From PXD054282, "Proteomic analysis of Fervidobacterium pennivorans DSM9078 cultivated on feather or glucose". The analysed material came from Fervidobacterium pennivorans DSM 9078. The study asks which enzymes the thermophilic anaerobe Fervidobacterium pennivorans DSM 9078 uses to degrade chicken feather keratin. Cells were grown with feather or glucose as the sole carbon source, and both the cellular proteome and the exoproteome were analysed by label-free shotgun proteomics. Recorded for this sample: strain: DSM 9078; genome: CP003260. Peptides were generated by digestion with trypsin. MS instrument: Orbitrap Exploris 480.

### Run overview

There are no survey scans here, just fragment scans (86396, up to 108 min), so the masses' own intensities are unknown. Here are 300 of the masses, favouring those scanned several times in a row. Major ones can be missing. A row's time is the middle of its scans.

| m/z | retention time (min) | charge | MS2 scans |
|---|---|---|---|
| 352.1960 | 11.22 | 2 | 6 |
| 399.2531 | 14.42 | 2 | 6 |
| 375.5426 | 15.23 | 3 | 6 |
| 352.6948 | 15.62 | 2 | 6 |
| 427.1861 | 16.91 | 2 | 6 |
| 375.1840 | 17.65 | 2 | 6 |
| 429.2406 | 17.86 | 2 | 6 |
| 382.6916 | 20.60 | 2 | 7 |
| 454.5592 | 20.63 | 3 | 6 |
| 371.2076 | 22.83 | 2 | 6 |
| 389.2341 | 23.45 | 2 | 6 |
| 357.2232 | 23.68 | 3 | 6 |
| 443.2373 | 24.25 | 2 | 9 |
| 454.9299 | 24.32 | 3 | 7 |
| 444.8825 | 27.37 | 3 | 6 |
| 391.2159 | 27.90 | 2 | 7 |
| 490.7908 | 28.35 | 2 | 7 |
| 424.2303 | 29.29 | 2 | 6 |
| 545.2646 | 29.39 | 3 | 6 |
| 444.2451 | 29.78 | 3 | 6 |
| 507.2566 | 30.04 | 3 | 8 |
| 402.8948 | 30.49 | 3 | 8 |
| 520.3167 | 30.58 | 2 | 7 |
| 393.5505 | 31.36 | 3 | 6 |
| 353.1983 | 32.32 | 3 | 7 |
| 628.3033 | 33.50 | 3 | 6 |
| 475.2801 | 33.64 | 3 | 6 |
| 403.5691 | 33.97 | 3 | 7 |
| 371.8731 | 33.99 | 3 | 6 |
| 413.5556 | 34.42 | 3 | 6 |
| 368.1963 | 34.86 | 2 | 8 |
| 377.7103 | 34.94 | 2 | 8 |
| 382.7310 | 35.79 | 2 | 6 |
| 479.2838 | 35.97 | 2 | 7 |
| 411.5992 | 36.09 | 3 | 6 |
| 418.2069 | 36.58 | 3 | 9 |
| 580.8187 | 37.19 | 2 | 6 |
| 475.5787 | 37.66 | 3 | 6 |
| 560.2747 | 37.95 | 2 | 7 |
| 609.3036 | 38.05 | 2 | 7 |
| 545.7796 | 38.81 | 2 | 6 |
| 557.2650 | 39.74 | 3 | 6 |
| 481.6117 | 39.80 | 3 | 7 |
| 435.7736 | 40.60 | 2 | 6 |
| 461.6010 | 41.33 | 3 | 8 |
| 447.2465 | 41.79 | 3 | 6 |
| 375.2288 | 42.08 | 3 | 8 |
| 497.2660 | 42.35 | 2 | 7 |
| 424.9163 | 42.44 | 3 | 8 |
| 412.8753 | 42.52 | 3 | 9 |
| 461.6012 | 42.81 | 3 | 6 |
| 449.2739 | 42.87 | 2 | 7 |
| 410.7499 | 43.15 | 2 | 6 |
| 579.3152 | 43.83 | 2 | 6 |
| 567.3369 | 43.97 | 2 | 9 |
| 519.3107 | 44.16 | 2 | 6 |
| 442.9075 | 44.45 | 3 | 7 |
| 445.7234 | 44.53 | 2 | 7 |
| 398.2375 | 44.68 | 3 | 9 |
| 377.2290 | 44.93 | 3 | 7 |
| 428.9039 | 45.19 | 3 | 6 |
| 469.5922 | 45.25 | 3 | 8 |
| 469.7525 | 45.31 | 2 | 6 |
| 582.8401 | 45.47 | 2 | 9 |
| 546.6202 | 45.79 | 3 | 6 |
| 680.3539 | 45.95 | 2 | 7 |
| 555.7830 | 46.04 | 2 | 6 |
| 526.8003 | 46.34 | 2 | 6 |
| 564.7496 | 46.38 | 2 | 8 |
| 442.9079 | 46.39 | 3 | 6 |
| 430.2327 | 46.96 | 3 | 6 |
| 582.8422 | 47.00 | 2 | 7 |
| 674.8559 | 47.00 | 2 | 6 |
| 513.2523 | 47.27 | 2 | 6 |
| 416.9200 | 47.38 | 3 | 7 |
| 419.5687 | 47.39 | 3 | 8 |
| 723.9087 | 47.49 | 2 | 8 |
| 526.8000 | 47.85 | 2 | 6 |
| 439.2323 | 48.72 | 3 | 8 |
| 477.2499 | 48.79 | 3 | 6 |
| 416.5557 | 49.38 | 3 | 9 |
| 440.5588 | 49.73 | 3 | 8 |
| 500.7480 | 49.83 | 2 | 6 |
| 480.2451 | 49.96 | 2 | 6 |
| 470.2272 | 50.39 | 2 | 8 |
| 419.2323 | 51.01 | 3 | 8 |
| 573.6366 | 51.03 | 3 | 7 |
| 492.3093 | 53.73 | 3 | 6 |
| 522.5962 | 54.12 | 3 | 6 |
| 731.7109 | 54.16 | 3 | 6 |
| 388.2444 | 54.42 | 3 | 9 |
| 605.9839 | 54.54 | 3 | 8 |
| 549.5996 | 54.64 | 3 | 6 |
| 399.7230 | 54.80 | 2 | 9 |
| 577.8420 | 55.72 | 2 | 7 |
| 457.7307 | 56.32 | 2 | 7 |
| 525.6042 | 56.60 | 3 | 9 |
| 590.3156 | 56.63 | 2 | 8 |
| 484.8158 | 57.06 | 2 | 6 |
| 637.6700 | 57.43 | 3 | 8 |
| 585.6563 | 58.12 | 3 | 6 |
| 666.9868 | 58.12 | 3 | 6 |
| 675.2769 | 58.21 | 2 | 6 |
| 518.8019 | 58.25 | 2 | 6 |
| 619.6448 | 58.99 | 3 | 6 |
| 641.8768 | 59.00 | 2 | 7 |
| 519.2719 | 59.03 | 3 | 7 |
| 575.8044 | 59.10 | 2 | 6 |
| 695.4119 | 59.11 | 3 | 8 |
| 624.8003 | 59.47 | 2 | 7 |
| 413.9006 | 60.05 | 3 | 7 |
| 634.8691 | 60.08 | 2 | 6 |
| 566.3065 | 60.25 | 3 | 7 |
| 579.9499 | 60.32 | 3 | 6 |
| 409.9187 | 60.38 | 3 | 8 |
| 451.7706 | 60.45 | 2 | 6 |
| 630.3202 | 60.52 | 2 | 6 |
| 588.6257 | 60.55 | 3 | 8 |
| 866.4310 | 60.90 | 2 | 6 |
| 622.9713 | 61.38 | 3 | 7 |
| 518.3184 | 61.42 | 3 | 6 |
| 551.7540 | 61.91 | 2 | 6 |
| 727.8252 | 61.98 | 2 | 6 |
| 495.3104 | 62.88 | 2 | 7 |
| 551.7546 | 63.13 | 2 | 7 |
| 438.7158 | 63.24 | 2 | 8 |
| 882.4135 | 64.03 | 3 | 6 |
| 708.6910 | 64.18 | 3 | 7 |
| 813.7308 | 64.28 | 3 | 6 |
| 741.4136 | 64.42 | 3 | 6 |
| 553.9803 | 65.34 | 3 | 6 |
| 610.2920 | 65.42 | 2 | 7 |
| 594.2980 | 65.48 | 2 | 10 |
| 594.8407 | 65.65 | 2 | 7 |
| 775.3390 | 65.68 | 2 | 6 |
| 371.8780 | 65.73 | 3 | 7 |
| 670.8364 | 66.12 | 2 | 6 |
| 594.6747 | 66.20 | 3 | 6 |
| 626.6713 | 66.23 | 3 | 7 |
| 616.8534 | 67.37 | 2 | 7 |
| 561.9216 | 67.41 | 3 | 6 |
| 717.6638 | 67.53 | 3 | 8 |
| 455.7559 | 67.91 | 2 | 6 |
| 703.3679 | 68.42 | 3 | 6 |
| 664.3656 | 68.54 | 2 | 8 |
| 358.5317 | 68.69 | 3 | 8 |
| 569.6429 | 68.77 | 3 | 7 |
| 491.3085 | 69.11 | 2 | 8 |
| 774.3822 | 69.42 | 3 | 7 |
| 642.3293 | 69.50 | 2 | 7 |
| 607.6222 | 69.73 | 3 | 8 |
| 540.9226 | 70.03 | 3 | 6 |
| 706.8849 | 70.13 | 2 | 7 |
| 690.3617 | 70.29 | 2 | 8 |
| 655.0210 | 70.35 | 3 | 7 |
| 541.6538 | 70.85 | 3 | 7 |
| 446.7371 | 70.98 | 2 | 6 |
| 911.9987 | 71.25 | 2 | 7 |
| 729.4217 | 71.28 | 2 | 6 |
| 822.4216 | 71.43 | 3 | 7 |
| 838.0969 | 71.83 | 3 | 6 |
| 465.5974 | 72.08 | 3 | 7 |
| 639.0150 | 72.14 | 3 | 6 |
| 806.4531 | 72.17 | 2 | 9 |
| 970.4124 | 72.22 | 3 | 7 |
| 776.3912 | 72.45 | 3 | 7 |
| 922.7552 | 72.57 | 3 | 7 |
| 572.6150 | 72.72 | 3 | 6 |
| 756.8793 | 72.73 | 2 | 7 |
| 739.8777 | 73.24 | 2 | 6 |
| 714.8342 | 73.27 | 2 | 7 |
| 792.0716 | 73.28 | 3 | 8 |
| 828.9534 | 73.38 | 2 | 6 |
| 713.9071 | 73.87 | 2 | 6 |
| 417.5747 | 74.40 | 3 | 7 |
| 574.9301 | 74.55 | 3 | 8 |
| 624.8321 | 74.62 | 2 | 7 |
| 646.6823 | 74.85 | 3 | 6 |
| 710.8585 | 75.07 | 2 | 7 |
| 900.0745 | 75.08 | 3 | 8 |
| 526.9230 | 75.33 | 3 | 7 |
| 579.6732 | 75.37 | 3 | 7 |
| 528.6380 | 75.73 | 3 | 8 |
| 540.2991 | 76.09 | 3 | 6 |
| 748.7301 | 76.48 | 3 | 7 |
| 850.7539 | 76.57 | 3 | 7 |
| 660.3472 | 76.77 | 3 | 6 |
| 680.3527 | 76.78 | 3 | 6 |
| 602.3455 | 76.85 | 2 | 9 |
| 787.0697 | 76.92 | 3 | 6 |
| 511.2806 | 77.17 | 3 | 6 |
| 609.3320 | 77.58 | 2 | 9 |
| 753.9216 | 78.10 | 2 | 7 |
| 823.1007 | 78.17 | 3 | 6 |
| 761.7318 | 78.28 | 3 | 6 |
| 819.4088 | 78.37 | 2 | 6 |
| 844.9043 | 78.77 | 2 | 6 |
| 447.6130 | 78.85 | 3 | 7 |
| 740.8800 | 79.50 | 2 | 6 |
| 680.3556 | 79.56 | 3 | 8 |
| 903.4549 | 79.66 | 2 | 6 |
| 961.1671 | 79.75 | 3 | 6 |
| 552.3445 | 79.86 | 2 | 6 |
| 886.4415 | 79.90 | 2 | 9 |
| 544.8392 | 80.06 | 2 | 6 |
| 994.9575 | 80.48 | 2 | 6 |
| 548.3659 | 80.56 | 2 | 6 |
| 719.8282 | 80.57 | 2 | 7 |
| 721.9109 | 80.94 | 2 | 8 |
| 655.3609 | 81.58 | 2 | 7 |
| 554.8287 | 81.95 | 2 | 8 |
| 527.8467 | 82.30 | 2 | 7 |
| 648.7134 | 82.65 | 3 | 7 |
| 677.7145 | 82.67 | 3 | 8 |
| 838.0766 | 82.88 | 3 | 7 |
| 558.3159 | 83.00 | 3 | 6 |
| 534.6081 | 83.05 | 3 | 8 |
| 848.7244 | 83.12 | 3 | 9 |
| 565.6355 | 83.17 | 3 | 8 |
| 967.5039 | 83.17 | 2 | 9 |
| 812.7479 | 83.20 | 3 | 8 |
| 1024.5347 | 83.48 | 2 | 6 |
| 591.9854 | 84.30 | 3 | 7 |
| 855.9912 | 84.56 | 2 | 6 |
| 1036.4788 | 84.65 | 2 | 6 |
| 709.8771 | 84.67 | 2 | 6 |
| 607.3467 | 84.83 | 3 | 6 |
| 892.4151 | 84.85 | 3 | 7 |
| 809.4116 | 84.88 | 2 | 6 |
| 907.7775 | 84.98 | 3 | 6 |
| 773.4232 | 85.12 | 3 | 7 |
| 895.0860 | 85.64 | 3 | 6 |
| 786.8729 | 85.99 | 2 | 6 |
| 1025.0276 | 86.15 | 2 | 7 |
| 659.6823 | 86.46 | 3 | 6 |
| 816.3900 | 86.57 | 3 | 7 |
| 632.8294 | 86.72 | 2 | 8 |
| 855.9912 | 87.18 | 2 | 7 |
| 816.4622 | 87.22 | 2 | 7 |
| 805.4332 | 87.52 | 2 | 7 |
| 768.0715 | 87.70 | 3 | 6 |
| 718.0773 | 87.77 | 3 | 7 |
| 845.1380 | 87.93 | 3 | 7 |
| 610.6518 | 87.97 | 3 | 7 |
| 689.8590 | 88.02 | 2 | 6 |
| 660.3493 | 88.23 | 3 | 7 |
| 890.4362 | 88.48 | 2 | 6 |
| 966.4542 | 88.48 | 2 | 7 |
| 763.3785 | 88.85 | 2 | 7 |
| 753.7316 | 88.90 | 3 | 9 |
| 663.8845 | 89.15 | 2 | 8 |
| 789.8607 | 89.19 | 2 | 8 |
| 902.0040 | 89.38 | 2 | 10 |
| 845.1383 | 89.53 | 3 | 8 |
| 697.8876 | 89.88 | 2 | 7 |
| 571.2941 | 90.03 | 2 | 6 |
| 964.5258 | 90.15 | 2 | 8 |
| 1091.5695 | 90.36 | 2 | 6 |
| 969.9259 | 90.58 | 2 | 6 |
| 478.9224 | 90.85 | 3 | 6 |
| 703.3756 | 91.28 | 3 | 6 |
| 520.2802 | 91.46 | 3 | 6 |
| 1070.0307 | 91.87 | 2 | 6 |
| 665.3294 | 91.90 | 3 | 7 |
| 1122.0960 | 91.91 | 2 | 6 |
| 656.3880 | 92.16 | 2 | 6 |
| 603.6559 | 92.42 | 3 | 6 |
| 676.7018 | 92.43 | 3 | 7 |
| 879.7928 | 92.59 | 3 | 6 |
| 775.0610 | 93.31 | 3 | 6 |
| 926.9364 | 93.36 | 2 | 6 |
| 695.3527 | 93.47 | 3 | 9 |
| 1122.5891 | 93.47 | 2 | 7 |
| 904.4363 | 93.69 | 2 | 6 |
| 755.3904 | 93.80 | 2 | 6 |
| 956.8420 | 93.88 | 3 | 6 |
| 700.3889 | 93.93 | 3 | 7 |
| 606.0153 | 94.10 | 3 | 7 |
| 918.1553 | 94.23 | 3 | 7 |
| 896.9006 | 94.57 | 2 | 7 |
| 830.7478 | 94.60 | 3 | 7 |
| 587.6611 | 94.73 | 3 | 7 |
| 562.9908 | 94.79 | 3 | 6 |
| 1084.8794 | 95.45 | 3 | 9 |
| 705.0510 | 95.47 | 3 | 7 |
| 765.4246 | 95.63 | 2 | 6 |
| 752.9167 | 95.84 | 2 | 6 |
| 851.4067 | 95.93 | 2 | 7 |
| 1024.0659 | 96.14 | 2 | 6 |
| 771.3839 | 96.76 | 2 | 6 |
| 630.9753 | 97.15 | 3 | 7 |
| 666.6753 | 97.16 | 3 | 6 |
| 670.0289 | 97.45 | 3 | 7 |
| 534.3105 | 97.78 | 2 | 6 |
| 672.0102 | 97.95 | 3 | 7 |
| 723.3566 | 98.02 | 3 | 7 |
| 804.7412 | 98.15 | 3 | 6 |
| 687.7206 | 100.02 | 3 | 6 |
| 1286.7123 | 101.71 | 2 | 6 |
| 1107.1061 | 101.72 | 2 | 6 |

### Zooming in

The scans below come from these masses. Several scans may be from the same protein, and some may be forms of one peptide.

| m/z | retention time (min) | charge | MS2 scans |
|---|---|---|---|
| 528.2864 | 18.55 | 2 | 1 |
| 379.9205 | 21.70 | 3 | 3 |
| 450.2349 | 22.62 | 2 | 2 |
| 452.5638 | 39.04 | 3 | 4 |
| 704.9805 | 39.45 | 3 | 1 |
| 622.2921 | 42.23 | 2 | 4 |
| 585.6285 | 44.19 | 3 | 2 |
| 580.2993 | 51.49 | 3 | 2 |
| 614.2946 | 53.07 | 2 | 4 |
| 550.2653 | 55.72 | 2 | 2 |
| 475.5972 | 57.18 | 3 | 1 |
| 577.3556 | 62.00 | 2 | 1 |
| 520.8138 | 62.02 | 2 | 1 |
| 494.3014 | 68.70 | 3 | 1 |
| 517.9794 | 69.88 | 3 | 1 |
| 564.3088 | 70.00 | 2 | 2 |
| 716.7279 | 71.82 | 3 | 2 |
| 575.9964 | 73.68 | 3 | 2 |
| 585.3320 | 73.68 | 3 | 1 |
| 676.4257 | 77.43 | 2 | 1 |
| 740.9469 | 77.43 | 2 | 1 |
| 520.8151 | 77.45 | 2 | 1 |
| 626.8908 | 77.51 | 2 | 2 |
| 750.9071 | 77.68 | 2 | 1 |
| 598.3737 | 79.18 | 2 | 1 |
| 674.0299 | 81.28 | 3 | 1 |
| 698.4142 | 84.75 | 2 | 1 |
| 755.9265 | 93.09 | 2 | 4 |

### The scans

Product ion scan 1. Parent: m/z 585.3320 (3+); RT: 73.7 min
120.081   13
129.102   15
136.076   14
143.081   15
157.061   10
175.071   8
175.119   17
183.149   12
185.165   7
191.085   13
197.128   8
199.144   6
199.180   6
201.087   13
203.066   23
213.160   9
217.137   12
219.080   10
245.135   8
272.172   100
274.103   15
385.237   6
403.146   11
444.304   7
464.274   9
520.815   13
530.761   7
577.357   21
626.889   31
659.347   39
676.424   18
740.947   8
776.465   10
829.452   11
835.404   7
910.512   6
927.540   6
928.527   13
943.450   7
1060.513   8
Match: SDAEVVIIGTPIDLRR (firm)
Peaks accounted for:
y1: 175.119
y3: 444.304
y6(2+): 385.237
y8: 927.540
y8(2+): 464.274
y9(2+): 520.815
y10(2+): 577.357
y11(2+): 626.889
y12(2+): 676.424
y13(2+): 740.947
y14(2+): 776.465
b2: 203.066
b3: 274.103
b4: 403.146
y8-17: 910.512
a2: 175.071

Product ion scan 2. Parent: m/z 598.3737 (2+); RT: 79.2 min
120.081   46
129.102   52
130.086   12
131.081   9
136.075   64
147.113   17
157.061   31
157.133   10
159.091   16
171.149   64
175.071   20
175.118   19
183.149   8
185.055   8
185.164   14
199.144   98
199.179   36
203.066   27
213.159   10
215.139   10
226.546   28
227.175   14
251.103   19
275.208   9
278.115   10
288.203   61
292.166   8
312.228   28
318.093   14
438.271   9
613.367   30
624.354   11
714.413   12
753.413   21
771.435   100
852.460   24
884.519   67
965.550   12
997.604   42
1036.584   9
Match: VVIIGTPIDLR (firm)
Peaks accounted for:
y1: 175.118
y2: 288.203
y5: 613.367
y6: 714.413
y7: 771.435
y8: 884.519
y9: 997.604
b2: 199.144
b3: 312.228
a2: 171.149
internal VI-28: 185.164
internal II-28: 199.179
internal VI: 213.159
internal II: 227.175

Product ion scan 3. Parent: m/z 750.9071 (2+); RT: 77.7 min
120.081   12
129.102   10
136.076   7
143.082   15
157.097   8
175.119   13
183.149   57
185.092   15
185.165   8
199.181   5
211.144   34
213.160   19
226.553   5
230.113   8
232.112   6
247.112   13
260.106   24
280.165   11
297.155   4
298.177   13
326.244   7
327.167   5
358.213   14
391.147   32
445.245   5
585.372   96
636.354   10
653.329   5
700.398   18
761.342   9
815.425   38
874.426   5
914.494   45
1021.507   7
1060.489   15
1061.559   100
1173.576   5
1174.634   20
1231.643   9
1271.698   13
Match: AASPIFVDDPSLIR (firm)
Peaks accounted for:
y1: 175.119
y5: 585.372
y6: 700.398
y7: 815.425
y8: 914.494
y9: 1061.559
y11: 1271.698
y11(2+): 636.354
b2: 143.082
b3: 230.113
b4: 327.167
internal SP-28: 157.097
internal PI-28: 183.149
internal SP: 185.092
internal PI: 211.144
internal SPI-18: 280.165
internal SPI: 298.177
internal PIF: 358.213
internal SPIF: 445.245
imm F: 120.081

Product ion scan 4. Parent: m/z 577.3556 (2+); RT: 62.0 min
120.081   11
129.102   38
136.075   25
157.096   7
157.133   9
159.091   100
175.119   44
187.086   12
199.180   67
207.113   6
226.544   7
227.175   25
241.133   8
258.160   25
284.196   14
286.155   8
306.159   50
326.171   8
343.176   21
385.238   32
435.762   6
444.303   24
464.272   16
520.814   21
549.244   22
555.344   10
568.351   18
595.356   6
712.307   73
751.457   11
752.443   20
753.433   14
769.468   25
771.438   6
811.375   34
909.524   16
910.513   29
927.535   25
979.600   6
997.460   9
Compared with scan 1, the neutral mass is about 600.28 Da lighter. Recurring here: that scan's y1, y3, y8, y8(2+) and y9(2+).
Match: IIGTPIDLRR (firm)
Peaks accounted for:
y1: 175.119
y3: 444.303
y6: 769.468
y7(2+): 435.762
y8: 927.535
y8(2+): 464.272
y9(2+): 520.814
b2: 227.175
b3: 284.196
b9: 979.600
y6-18: 751.457
y6-17: 752.443
y8-18: 909.524
y8-17: 910.513
a2: 199.180
p-18(2+): 568.351
internal PID: 326.171
internal PIDLR: 595.356

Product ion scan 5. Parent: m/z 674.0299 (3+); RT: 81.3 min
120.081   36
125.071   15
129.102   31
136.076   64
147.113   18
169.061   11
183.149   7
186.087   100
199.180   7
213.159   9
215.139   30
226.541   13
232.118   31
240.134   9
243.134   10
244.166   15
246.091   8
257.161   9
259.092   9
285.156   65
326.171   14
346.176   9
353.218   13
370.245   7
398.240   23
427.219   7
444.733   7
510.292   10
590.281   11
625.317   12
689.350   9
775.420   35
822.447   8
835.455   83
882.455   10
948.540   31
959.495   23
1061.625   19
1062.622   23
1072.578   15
Match: EIIDPRPFAVGSIVDTYK (fair)
Peaks accounted for:
y1: 147.113
y5: 625.317
y8: 882.455
y14(2+): 775.420
b2: 243.134
y1-18: 129.102
a2: 215.139
internal IDP: 326.171
imm F: 120.081
imm Y: 136.076
Likely co-fragmented peptide: ANVLLPLDTYVK [z=2] - b2 186.087, b3 285.156, b4 398.240, y4 510.292, y7 835.455, y8 948.540, y9 1061.625

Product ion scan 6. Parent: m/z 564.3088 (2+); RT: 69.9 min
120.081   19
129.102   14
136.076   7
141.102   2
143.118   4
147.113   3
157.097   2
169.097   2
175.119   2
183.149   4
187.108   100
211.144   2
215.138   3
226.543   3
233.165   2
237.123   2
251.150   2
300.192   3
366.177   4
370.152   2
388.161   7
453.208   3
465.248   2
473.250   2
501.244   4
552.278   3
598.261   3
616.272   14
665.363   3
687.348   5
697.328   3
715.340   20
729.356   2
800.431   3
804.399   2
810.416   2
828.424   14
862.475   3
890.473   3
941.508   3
Match: YSHLDVILPA (firm)
Peaks accounted for:
y2: 187.108
y3: 300.192
b3: 388.161
b4: 501.244
b5: 616.272
b6: 715.340
b7: 828.424
b8: 941.508
y2-18: 169.097
b3-18: 370.152
b5-18: 598.261
b6-18: 697.328
b7-18: 810.416
a4: 473.250
a6: 687.348
a7: 800.431
internal LP-28: 183.149
internal LP: 211.144
internal HL: 251.150
internal HLD: 366.177
internal SHLD: 453.208
internal HLDV: 465.248
imm Y: 136.076

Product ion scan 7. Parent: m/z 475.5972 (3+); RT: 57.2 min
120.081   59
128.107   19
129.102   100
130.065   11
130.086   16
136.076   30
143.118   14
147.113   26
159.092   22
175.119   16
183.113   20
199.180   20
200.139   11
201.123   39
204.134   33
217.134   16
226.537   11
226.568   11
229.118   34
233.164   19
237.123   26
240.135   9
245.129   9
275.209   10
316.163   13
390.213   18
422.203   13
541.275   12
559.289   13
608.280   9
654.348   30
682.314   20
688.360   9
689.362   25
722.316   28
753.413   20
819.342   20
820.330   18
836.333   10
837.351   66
Match: PFAVGSIVDTYKK (firm)
Peaks accounted for:
y1: 147.113
y2: 275.209
y5: 654.348
y6: 753.413
b2: 245.129
b3: 316.163
b6: 559.289
y1-18: 129.102
y1-17: 130.086
b6-18: 541.275
a2: 217.134
imm F: 120.081
imm Y: 136.076

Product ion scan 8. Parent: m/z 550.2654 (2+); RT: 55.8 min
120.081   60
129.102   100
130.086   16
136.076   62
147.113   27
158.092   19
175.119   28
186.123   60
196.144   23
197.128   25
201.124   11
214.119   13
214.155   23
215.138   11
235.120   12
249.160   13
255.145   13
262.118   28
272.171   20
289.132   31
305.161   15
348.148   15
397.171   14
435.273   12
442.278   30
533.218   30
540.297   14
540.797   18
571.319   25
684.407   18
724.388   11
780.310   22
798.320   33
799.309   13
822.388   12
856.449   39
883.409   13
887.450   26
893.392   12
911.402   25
Match: HPMPYGDLVA (fair)
Peaks accounted for:
b2: 235.120
b7: 798.320
b8: 911.402
b3-18: 348.148
b7-18: 780.310
b8-18: 893.392
a8: 883.409
imm Y: 136.076

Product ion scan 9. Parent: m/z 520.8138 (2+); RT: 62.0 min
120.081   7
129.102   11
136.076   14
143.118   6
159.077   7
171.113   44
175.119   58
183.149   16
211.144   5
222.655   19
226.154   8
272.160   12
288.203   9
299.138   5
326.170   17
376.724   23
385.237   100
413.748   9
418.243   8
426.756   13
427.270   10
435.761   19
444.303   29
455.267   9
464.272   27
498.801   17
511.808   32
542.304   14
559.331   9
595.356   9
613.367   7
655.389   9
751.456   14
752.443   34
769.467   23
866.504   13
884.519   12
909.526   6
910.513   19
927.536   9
Against scan 4, this peptide measures about 113.08 Da lighter. Recurring here: that scan's y1, y3, y6, y7(2+), y8 and y8(2+). Shifted by that mass: that scan's b3 to 171.113 (b2 here), b9 to 866.504 (b8 here).
Match: IGTPIDLRR (firm)
Peaks accounted for:
y1: 175.119
y3: 444.303
y4: 559.331
y6: 769.467
y6(2+): 385.237
y7(2+): 435.761
y8: 927.536
y8(2+): 464.272
b2: 171.113
b3: 272.160
b8: 866.504
y4-17: 542.304
y5-17: 655.389
y6-18: 751.456
y6-17: 752.443
y6-17(2+): 376.724
y7-18(2+): 426.756
y8-18: 909.526
y8-17: 910.513
y8-18(2+): 455.267
a2: 143.118
p-18(2+): 511.808
internal GT: 159.077
internal PI-28: 183.149
internal PI: 211.144
internal PID: 326.170
internal PIDLR: 595.356

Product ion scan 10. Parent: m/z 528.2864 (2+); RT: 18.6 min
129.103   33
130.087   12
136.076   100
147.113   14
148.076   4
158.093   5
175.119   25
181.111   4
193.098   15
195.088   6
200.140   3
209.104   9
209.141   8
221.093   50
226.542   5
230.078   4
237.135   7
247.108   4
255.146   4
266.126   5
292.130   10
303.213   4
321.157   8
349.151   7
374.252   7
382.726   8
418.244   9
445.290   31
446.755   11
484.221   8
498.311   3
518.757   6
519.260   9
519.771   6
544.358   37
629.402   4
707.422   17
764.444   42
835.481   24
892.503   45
Match: YGAGYVAAKR (firm)
Peaks accounted for:
y1: 175.119
y2: 303.213
y3: 374.252
y4: 445.290
y5: 544.358
y6: 707.422
y7: 764.444
y7(2+): 382.726
y8: 835.481
y8(2+): 418.244
y9: 892.503
y9(2+): 446.755
b2: 221.093
b3: 292.130
b4: 349.151
y1-17: 158.093
a2: 193.098
a4: 321.157
p-17(2+): 519.771
internal AK: 200.140
imm Y: 136.076

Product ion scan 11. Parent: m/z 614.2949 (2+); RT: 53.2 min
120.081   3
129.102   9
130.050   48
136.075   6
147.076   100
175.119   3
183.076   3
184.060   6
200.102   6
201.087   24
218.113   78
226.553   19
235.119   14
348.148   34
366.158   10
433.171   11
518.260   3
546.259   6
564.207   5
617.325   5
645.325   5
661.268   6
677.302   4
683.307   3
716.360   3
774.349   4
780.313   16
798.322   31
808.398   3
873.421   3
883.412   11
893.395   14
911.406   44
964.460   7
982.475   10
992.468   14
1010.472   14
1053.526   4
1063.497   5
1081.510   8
Match: HPMPYGDLVAQ (firm)
Peaks accounted for:
y1: 147.076
y2: 218.113
b2: 235.119
b3: 366.158
b7: 798.322
b8: 911.406
b9: 1010.472
b10: 1081.510
y1-17: 130.050
y2-18: 200.102
y2-17: 201.087
b3-18: 348.148
b7-18: 780.313
b8-18: 893.395
b9-18: 992.468
b10-18: 1063.497
a8: 883.412
a9: 982.475
internal PYGD: 433.171
internal PYGDL: 546.259
internal PYGDLV: 645.325
internal PMPYGD: 661.268
imm Y: 136.075

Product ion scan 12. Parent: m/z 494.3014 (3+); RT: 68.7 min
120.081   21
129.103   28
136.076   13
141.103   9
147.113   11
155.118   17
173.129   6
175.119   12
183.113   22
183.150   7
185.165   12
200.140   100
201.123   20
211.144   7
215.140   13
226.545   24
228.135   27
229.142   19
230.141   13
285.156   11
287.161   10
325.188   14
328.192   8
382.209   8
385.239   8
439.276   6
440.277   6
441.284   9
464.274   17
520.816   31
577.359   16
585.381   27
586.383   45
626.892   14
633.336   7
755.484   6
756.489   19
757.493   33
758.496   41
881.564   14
Compared with scan 1, this peptide measures about 273.09 Da lighter. Recurring here: that scan's y1, y6(2+), y8(2+), y9(2+), y10(2+) and y11(2+).
Match: EVVIIGTPIDLRR (firm)
Peaks accounted for:
y1: 175.119
y6(2+): 385.239
y8(2+): 464.274
y9(2+): 520.816
y10(2+): 577.359
y11(2+): 626.892
b3: 328.192
a2: 201.123

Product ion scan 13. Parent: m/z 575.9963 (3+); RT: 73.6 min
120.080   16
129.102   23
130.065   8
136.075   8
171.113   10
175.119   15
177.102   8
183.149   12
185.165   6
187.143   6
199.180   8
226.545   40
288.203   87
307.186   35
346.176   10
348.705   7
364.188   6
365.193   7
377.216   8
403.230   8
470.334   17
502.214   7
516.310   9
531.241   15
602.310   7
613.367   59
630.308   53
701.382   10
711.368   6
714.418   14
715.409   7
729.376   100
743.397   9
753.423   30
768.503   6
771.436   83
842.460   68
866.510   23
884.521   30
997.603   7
Against scan 2, this peptide measures about 530.23 Da heavier. The peaks in common include that scan's y1, y2, y5, y6, y7, y8 and y9. Moved by the same mass: that scan's b2 to 729.376 (b7 here), b3 to 842.460 (b8 here).
Match: KSDAEVVIIGTPIDLR (firm)
Peaks accounted for:
y1: 175.119
y2: 288.203
y3: 403.230
y4: 516.310
y5: 613.367
y5(2+): 307.186
y6: 714.418
y7: 771.436
y8: 884.521
y9: 997.603
b5: 531.241
b6: 630.308
b7: 729.376
b7(2+): 365.193
b8: 842.460
y6-18(2+): 348.705
y7-18: 753.423
y7-18(2+): 377.216
y8-18: 866.510
b7-18: 711.368
a6: 602.310
a7: 701.382
internal IG: 171.113

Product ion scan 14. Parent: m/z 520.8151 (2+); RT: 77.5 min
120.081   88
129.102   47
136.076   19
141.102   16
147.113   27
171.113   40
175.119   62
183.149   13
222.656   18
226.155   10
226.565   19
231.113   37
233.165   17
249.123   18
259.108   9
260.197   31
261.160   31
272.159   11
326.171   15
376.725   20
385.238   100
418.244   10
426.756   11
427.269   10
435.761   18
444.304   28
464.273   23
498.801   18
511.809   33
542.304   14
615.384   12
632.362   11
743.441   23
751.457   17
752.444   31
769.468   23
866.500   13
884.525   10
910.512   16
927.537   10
Same precursor as scan 9, but 15 min later. The peaks in common include scan 9's b3, y1, y3, y6, y6(2+), y7(2+), y8 and y8(2+).
Match: IGTPIDLRR (firm)
Peaks accounted for:
y1: 175.119
y3: 444.304
y6: 769.468
y6(2+): 385.238
y7(2+): 435.761
y8: 927.537
y8(2+): 464.273
b2: 171.113
b3: 272.159
y4-17: 542.304
y6-18: 751.457
y6-17: 752.444
y6-17(2+): 376.725
y7-18(2+): 426.756
y8-17: 910.512
p-18(2+): 511.809
internal PID: 326.171

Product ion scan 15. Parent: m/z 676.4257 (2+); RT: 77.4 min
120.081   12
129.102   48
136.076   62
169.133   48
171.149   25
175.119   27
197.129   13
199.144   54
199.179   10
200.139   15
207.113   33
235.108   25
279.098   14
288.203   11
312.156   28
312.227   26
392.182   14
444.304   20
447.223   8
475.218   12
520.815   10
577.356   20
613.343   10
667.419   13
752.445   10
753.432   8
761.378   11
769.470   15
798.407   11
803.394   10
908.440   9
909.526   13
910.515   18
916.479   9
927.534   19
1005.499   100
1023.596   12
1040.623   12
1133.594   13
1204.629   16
Compared with scan 12, this peptide measures about 129.05 Da lighter. Shared peaks include scan 12's y1, y9(2+) and y10(2+). Moved by the same mass: scan 12's b3 to 199.144 (b2 here).
Match: VVIIGTPIDLRR (firm)
Peaks accounted for:
y1: 175.119
y3: 444.304
y6: 769.470
y8: 927.534
y9: 1040.623
y9(2+): 520.815
y10(2+): 577.356
b2: 199.144
b3: 312.227
y6-17: 752.445
y8-18: 909.526
y8-17: 910.515
y9-17: 1023.596
a2: 171.149
p-18(2+): 667.419

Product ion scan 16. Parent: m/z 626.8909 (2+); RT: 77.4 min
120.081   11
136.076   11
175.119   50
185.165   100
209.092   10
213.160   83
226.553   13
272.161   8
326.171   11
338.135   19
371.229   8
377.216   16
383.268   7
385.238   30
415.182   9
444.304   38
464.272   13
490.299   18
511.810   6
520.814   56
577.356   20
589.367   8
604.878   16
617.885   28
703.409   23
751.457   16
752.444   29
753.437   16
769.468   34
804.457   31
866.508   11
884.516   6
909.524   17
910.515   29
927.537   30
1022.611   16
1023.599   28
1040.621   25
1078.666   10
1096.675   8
Compared with scan 15, the neutral mass is about 99.07 Da lighter. Shared peaks include scan 15's y1, y3, y6, y8, y9, y9(2+) and y10(2+). Shifted by that mass: scan 15's b3 to 213.160 (b2 here).
Match: VIIGTPIDLRR (firm)
Peaks accounted for:
y1: 175.119
y3: 444.304
y6: 769.468
y6(2+): 385.238
y8: 927.537
y8(2+): 464.272
y9: 1040.621
y9(2+): 520.814
y10(2+): 577.356
b2: 213.160
b4: 383.268
b10: 1078.666
y6-18: 751.457
y6-17: 752.444
y8-18: 909.524
y8-17: 910.515
y9-18: 1022.611
y9-17: 1023.599
y9-18(2+): 511.810
a2: 185.165
p-18(2+): 617.885
internal IGT: 272.161
internal PID: 326.171

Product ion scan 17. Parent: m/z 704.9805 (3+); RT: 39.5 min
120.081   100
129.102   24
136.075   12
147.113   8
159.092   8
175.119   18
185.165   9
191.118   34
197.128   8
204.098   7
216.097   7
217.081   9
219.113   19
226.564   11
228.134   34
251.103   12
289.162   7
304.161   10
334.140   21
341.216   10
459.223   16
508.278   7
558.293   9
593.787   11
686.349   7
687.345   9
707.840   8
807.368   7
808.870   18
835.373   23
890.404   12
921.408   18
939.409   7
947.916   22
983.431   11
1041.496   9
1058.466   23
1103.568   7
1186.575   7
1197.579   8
Match: FADYSDLDKHNC(+57.02)TIEER (firm)
Peaks accounted for:
y1: 175.119
y2: 304.161
y6: 807.368
y7: 921.408
y8: 1058.466
y9(2+): 593.787
y11(2+): 707.840
y13(2+): 808.870
y14(2+): 890.404
y15(2+): 947.916
y16(2+): 983.431
b2: 219.113
b3: 334.140
y15-17(2+): 939.409
a2: 191.118
internal YS: 251.103
imm F: 120.081
imm Y: 136.075

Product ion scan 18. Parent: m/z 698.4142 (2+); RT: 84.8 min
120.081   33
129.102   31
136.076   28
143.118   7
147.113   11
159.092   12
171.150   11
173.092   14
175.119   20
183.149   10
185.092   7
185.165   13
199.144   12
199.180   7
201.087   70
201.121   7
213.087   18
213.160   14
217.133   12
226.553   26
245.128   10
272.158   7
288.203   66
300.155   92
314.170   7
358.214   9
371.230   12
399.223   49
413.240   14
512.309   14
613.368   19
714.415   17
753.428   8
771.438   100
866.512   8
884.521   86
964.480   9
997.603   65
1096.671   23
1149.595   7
Compared with scan 2, the neutral mass is about 200.08 Da heavier. The peaks in common include scan 2's y1, y2, y5, y6, y7, y8 and y9. Shifted by that mass: scan 2's b2 to 399.223 (b4 here), b3 to 512.309 (b5 here).
Match: AEVVIIGTPIDLR (firm)
Peaks accounted for:
y1: 175.119
y2: 288.203
y5: 613.368
y6: 714.415
y7: 771.438
y8: 884.521
y9: 997.603
y10: 1096.671
b2: 201.087
b3: 300.155
b4: 399.223
b5: 512.309
y7-18: 753.428
y8-18: 866.512
a2: 173.092
a3: 272.158
a4: 371.230
internal VV-28: 171.150
internal VI-28: 185.165
internal VV: 199.144
internal VI: 213.160

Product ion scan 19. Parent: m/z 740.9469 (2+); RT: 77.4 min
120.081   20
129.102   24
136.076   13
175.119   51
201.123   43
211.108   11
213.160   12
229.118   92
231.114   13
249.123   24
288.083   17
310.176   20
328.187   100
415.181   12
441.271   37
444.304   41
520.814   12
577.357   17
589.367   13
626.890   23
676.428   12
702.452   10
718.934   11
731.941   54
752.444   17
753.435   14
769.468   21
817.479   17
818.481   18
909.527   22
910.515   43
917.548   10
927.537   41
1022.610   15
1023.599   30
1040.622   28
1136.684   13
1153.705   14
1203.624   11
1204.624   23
Same neutral mass as scan 12, at another charge, but 9 min later. The peaks in common include that scan's b3, y1, y9(2+), y10(2+) and y11(2+).
Match: EVVIIGTPIDLRR (firm)
Peaks accounted for:
y1: 175.119
y3: 444.304
y6: 769.468
y8: 927.537
y9: 1040.622
y9(2+): 520.814
y10: 1153.705
y10(2+): 577.357
y11(2+): 626.890
y12(2+): 676.428
b2: 229.118
b3: 328.187
b4: 441.271
y6-17: 752.444
y8-18: 909.527
y8-17: 910.515
y9-18: 1022.610
y9-17: 1023.599
y10-17: 1136.684
b2-18: 211.108
b3-18: 310.176
a2: 201.123
p-18(2+): 731.941
internal VI: 213.160

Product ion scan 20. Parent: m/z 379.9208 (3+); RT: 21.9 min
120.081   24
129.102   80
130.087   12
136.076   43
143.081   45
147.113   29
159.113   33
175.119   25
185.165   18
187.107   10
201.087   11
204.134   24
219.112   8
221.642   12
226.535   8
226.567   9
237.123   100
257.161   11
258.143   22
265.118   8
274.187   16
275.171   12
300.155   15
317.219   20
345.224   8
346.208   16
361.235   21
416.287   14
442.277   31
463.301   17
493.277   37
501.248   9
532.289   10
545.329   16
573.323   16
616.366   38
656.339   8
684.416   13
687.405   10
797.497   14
Match: VLKLNKPAVR (firm)
Peaks accounted for:
y1: 175.119
y2: 274.187
y3: 345.224
y4: 442.277
y4(2+): 221.642
y6: 684.416
y7: 797.497
y8(2+): 463.301
y2-17: 257.161
a2: 185.165

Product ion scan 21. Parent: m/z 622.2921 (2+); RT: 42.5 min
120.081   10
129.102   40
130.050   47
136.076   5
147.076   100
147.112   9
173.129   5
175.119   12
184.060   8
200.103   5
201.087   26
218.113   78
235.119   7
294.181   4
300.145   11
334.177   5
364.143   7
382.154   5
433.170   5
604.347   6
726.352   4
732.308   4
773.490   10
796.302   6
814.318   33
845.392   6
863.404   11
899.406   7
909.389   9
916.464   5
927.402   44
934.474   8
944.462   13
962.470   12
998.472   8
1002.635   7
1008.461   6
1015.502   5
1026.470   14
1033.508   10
Compared with scan 11, the neutral mass is about 15.99 Da heavier. Recurring here: that scan's b2, y1 and y2. Moved by the same mass: scan 11's b3 to 382.154, b7 to 814.318, b8 to 927.402, b9 to 1026.470.
Match: HPM(+15.99)PYGDLVAQ (firm)
Peaks accounted for:
y1: 147.076
y2: 218.113
b2: 235.119
b3: 382.154
b7: 814.318
b8: 927.402
b9: 1026.470
y1-17: 130.050
y2-18: 200.103
y2-17: 201.087
b3-18: 364.143
b7-18: 796.302
b8-64: 863.404
b8-18: 909.389
b9-64: 962.470
b9-18: 1008.461
b10-64: 1033.508
a8: 899.406
a9: 998.472
internal PYGD: 433.170
imm Y: 136.076

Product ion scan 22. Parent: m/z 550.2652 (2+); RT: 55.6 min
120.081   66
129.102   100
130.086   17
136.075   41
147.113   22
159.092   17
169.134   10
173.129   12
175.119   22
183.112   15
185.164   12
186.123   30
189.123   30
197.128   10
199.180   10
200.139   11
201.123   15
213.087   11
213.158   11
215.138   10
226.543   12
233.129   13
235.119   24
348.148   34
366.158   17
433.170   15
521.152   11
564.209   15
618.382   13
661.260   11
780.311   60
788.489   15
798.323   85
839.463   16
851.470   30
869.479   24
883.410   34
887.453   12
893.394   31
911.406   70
Compared with scan 11, this peptide measures about 128.06 Da lighter. Recurring here: that scan's b2, b3, b7 and b8.
Match: HPMPYGDLVA (fair)
Peaks accounted for:
y2: 189.123
b2: 235.119
b3: 366.158
b7: 798.323
b8: 911.406
b3-18: 348.148
b7-18: 780.311
b8-18: 893.394
a8: 883.410
internal PYGD: 433.170
internal PMPYGD: 661.260
imm Y: 136.075

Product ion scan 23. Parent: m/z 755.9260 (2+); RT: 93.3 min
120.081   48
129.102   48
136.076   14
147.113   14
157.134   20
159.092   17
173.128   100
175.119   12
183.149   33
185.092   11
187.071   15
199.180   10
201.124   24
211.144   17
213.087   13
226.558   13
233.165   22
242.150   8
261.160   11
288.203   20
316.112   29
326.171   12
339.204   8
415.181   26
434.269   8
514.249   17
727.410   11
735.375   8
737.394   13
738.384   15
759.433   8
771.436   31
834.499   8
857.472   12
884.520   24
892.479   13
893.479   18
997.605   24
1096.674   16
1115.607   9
Compared with scan 18, this peptide measures about 115.02 Da heavier. Recurring here: that scan's y1, y2, y7, y8, y9 and y10. Shifted by that mass: scan 18's b2 to 316.112 (b3 here), b3 to 415.181 (b4 here), b4 to 514.249 (b5 here).
Match: DAEVVIIGTPIDLR (firm)
Peaks accounted for:
y1: 175.119
y2: 288.203
y7: 771.436
y8: 884.520
y9: 997.605
y10: 1096.674
b2: 187.071
b3: 316.112
b4: 415.181
b5: 514.249
internal PID: 326.171

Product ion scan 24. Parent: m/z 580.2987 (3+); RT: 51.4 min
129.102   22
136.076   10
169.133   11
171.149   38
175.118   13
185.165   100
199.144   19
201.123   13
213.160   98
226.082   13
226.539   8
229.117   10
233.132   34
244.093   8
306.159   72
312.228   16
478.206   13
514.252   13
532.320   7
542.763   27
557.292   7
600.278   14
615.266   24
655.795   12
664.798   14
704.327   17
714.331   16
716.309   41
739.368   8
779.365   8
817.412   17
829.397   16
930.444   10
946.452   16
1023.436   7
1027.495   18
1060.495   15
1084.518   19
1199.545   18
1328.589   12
Match: VLVVEDGPTLTHGDMR (firm)
Peaks accounted for:
y1: 175.118
y2: 306.159
y4: 478.206
y5: 615.266
y6: 716.309
y7: 829.397
y8: 930.444
y9: 1027.495
y9(2+): 514.252
y10: 1084.518
y10(2+): 542.763
y11: 1199.545
y11(2+): 600.278
y12: 1328.589
y12(2+): 664.798
y13(2+): 714.331
b2: 213.160
b3: 312.228
y12-18(2+): 655.795
a2: 185.165
internal VV-28: 171.149
internal VV: 199.144
internal VE-28: 201.123
internal VE: 229.117

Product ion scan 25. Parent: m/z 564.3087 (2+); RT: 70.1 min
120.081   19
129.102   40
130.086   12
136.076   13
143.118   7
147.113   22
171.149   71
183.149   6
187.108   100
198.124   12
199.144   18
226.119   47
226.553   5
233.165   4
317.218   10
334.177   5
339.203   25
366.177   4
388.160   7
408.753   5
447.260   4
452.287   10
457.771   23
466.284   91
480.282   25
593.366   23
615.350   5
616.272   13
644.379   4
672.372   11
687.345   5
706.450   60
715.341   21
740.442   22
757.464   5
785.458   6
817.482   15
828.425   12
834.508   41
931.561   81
The same precursor as scan 6 and at about the same time. The peaks in common include scan 6's b3, b5, b6, b7 and y2.
Match: YSHLDVILPA (firm)
Peaks accounted for:
y2: 187.108
b3: 388.160
b5: 616.272
b6: 715.341
b7: 828.425
a6: 687.345
internal HLD: 366.177
imm Y: 136.076

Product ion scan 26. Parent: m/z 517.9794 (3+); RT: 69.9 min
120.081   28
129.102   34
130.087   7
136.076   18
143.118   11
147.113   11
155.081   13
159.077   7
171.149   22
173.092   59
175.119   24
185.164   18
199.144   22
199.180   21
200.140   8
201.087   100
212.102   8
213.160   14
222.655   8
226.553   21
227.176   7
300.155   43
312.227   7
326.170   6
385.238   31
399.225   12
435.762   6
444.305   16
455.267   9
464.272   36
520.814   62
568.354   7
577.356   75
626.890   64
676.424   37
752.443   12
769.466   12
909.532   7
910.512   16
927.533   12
Relative to scan 12, this peptide measures about 71.03 Da heavier. Shared peaks include scan 12's y1, y6(2+), y8(2+), y9(2+), y10(2+) and y11(2+). Shifted by that mass: that scan's b3 to 399.225 (b4 here).
Match: AEVVIIGTPIDLRR (firm)
Peaks accounted for:
y1: 175.119
y3: 444.305
y3(2+): 222.655
y6: 769.466
y6(2+): 385.238
y7(2+): 435.762
y8: 927.533
y8(2+): 464.272
y9(2+): 520.814
y10(2+): 577.356
y11(2+): 626.890
y12(2+): 676.424
b2: 201.087
b3: 300.155
b4: 399.225
y6-17: 752.443
y8-18: 909.532
y8-17: 910.512
y8-18(2+): 455.267
y10-18(2+): 568.354
a2: 173.092
internal GT: 159.077
internal VV-28: 171.149
internal VI-28: 185.164
internal VV: 199.144
internal II-28: 199.180
internal VI: 213.160
internal II: 227.176
internal VVI: 312.227
internal PID: 326.170

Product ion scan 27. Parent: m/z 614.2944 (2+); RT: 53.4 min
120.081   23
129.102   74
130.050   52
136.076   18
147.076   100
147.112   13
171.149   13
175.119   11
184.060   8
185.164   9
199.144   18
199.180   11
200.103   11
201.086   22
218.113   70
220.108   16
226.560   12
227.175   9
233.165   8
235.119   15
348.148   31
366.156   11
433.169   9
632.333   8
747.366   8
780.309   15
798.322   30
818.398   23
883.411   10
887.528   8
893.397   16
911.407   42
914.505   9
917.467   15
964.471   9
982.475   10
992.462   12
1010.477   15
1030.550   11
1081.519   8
The same precursor as scan 11 and at about the same time. The peaks in common include that scan's b2, b3, b7, b8, b9, b10, y1 and y2.
Match: HPMPYGDLVAQ (firm)
Peaks accounted for:
y1: 147.076
y2: 218.113
b2: 235.119
b3: 366.156
b7: 798.322
b8: 911.407
b9: 1010.477
b10: 1081.519
y1-17: 130.050
y2-18: 200.103
y2-17: 201.086
y7-18: 747.366
b3-18: 348.148
b7-18: 780.309
b8-18: 893.397
b9-18: 992.462
a8: 883.411
a9: 982.475
internal PYGD: 433.169
imm Y: 136.076

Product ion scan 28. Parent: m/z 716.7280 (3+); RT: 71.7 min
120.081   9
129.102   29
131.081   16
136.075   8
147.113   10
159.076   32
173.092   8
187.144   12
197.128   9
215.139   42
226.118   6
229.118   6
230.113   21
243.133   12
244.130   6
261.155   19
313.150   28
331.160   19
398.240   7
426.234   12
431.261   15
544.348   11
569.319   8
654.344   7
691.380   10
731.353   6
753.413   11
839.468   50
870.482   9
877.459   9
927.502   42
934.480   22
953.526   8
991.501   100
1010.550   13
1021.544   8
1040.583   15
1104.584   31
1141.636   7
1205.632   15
Compared with scan 7, the neutral mass is about 723.39 Da heavier. Shared peaks include scan 7's y1, y5 and y6.
Match: EIIDPRPFAVGSIVDTYKK (good)
Peaks accounted for:
y1: 147.113
y5: 654.344
y6: 753.413
y8: 953.526
y9: 1010.550
y15(2+): 839.468
b2: 243.133
y1-18: 129.102
y4-18(2+): 261.155
b9-18: 1021.544
a2: 215.139
internal VGS-18: 226.118
internal VGS: 244.130
internal PRPFA: 569.319
imm F: 120.081
imm Y: 136.075

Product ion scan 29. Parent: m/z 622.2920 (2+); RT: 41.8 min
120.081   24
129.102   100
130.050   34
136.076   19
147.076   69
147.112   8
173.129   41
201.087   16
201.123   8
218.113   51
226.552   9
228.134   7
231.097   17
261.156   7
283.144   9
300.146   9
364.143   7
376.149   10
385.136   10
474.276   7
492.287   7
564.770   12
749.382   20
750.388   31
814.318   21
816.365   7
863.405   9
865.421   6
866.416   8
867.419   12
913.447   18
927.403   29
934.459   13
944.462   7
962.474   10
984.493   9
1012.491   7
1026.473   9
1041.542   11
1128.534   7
The same precursor as scan 21. The peaks in common include scan 21's b7, b8, b9, y1 and y2.
Match: HPM(+15.99)PYGDLVAQ (fair)
Peaks accounted for:
y1: 147.076
y2: 218.113
b7: 814.318
b8: 927.403
b9: 1026.473
y1-17: 130.050
y2-17: 201.087
b3-18: 364.143
b8-64: 863.405
b9-64: 962.474
imm Y: 136.076

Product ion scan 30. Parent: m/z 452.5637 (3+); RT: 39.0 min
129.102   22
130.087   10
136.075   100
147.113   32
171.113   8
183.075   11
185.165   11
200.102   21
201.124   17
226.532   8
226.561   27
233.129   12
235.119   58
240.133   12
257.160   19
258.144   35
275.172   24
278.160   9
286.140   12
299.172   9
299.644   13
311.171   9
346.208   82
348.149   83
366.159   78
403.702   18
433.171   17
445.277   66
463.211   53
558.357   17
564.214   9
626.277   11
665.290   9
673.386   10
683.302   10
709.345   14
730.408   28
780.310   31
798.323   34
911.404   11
Relative to scan 11, this peptide measures about 128.09 Da heavier. The peaks in common include that scan's b2, b3, b7 and b8. Shifted by that mass: that scan's y1 to 275.172 (y2 here), y2 to 346.208 (y3 here).
Match: HPMPYGDLVAQK (firm)
Peaks accounted for:
y1: 147.113
y2: 275.172
y3: 346.208
y4: 445.277
y5: 558.357
y6: 673.386
y7: 730.408
b2: 235.119
b3: 366.159
b4: 463.211
b5: 626.277
b6: 683.302
b7: 798.323
b8: 911.404
y1-18: 129.102
y1-17: 130.087
y2-18: 257.160
y2-17: 258.144
b3-18: 348.149
b6-18: 665.290
b7-18: 780.310
internal VA: 171.113
internal AQ: 200.102
internal GDL: 286.140
internal VAQ: 299.172
internal PYGD: 433.171
imm Y: 136.075

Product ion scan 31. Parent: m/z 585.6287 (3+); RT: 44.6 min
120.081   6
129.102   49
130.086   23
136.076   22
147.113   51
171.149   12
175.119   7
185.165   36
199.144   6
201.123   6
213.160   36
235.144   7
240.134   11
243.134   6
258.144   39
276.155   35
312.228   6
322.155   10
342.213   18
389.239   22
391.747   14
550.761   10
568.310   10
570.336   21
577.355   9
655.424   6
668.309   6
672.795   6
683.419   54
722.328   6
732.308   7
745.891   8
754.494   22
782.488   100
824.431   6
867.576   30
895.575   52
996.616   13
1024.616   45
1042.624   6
Against scan 24, the neutral mass is about 15.99 Da heavier. Recurring here: that scan's b2, b3 and y1. Moved by the same mass, divided by the ion's charge: scan 24's y2 to 322.155, y6 to 732.308, y10(2+) to 550.761, y12(2+) to 672.795, y13(2+) to 722.328.
Match: VLVVEDGPTLTHGDM(+15.99)R (good)
Peaks accounted for:
y1: 175.119
y2: 322.155
y6: 732.308
y10(2+): 550.761
y12(2+): 672.795
y13(2+): 722.328
b2: 213.160
b3: 312.228
y6-64: 668.309
a2: 185.165

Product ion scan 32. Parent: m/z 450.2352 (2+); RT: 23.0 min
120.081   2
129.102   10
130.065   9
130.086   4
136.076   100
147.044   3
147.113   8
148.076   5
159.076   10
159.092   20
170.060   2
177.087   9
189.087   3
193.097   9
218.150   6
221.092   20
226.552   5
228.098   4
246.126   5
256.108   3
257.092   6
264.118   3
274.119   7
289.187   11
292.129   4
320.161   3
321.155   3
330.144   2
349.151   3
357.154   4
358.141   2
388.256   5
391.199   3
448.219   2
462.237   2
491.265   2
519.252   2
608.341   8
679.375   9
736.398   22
Relative to scan 10, this peptide measures about 156.10 Da lighter. Shared peaks include scan 10's b2, b3 and b4. Shifted by that mass: scan 10's y2 to 147.113 (y1 here), y3 to 218.150 (y2 here), y4 to 289.187 (y3 here), y5 to 388.256 (y4 here), y7 to 608.341 (y6 here).
Match: YGAGYVAAK (firm)
Peaks accounted for:
y1: 147.113
y2: 218.150
y3: 289.187
y4: 388.256
y6: 608.341
y7: 679.375
y8: 736.398
b2: 221.092
b3: 292.129
b4: 349.151
y1-18: 129.102
y1-17: 130.086
b3-18: 274.119
a2: 193.097
a4: 321.155
internal GYV: 320.161
internal AGYV: 391.199
imm Y: 136.076

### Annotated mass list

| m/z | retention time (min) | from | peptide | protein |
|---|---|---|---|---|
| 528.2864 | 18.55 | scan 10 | YGAGYVAAKR | GTPase (H9UC52) |
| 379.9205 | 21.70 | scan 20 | VLKLNKPAVR | GTPase (H9UC52) |
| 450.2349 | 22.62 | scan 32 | YGAGYVAAK | GTPase (H9UC52) |
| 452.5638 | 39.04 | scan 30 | HPMPYGDLVAQK | GTPase (H9UC52) |
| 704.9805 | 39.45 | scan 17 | FADYSDLDKHNC(+57.02)TIEER | GTPase (H9UC52) |
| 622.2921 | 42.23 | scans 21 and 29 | HPM(+15.99)PYGDLVAQ | GTPase (H9UC52) |
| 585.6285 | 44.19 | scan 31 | VLVVEDGPTLTHGDM(+15.99)R | GTPase (H9UC52) |
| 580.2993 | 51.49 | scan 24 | VLVVEDGPTLTHGDMR | GTPase (H9UC52) |
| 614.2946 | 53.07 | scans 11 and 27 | HPMPYGDLVAQ | GTPase (H9UC52) |
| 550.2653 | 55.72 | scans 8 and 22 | HPMPYGDLVA (uncertain) | GTPase (H9UC52), if the peptide is right |
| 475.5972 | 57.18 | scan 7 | PFAVGSIVDTYKK | GTPase (H9UC52) |
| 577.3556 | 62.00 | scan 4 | IIGTPIDLRR | GTPase (H9UC52) |
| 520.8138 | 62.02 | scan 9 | IGTPIDLRR | GTPase (H9UC52) |
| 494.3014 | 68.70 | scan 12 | EVVIIGTPIDLRR | GTPase (H9UC52) |
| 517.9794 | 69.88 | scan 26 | AEVVIIGTPIDLRR | GTPase (H9UC52) |
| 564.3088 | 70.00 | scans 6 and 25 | YSHLDVILPA | GTPase (H9UC52) |
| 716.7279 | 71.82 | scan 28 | EIIDPRPFAVGSIVDTYKK | GTPase (H9UC52) |
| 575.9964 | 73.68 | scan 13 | KSDAEVVIIGTPIDLR | GTPase (H9UC52) |
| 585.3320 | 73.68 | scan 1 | SDAEVVIIGTPIDLRR | GTPase (H9UC52) |
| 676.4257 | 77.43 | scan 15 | VVIIGTPIDLRR | GTPase (H9UC52) |
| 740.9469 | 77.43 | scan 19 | EVVIIGTPIDLRR | GTPase (H9UC52) |
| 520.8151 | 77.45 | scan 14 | IGTPIDLRR | GTPase (H9UC52) |
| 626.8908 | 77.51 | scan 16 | VIIGTPIDLRR | GTPase (H9UC52) |
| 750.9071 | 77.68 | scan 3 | AASPIFVDDPSLIR | GTPase (H9UC52) |
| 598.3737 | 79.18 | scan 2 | VVIIGTPIDLR | GTPase (H9UC52) |
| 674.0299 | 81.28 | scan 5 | EIIDPRPFAVGSIVDTYK (uncertain) | GTPase (H9UC52), if the peptide is right |
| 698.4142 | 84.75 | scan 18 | AEVVIIGTPIDLR | GTPase (H9UC52) |
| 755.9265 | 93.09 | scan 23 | DAEVVIIGTPIDLR | GTPase (H9UC52) |

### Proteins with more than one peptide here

- Scans 1, 2, 3, 4, 6, 7, 9, 10, 11, 12, 13, 14, 15, 16, 17, 18, 19, 20, 21, 23, 24, 25, 26, 27, 28, 30, 31 and 32: 22 peptides of GTPase (Ferpe_0985, H9UC52). These scans cover residues 159-170, 174-190, 301-314, 318-343, 348-376 and 393-419 of its 447 residues. Scans 5, 8, 22 and 29 may belong here too.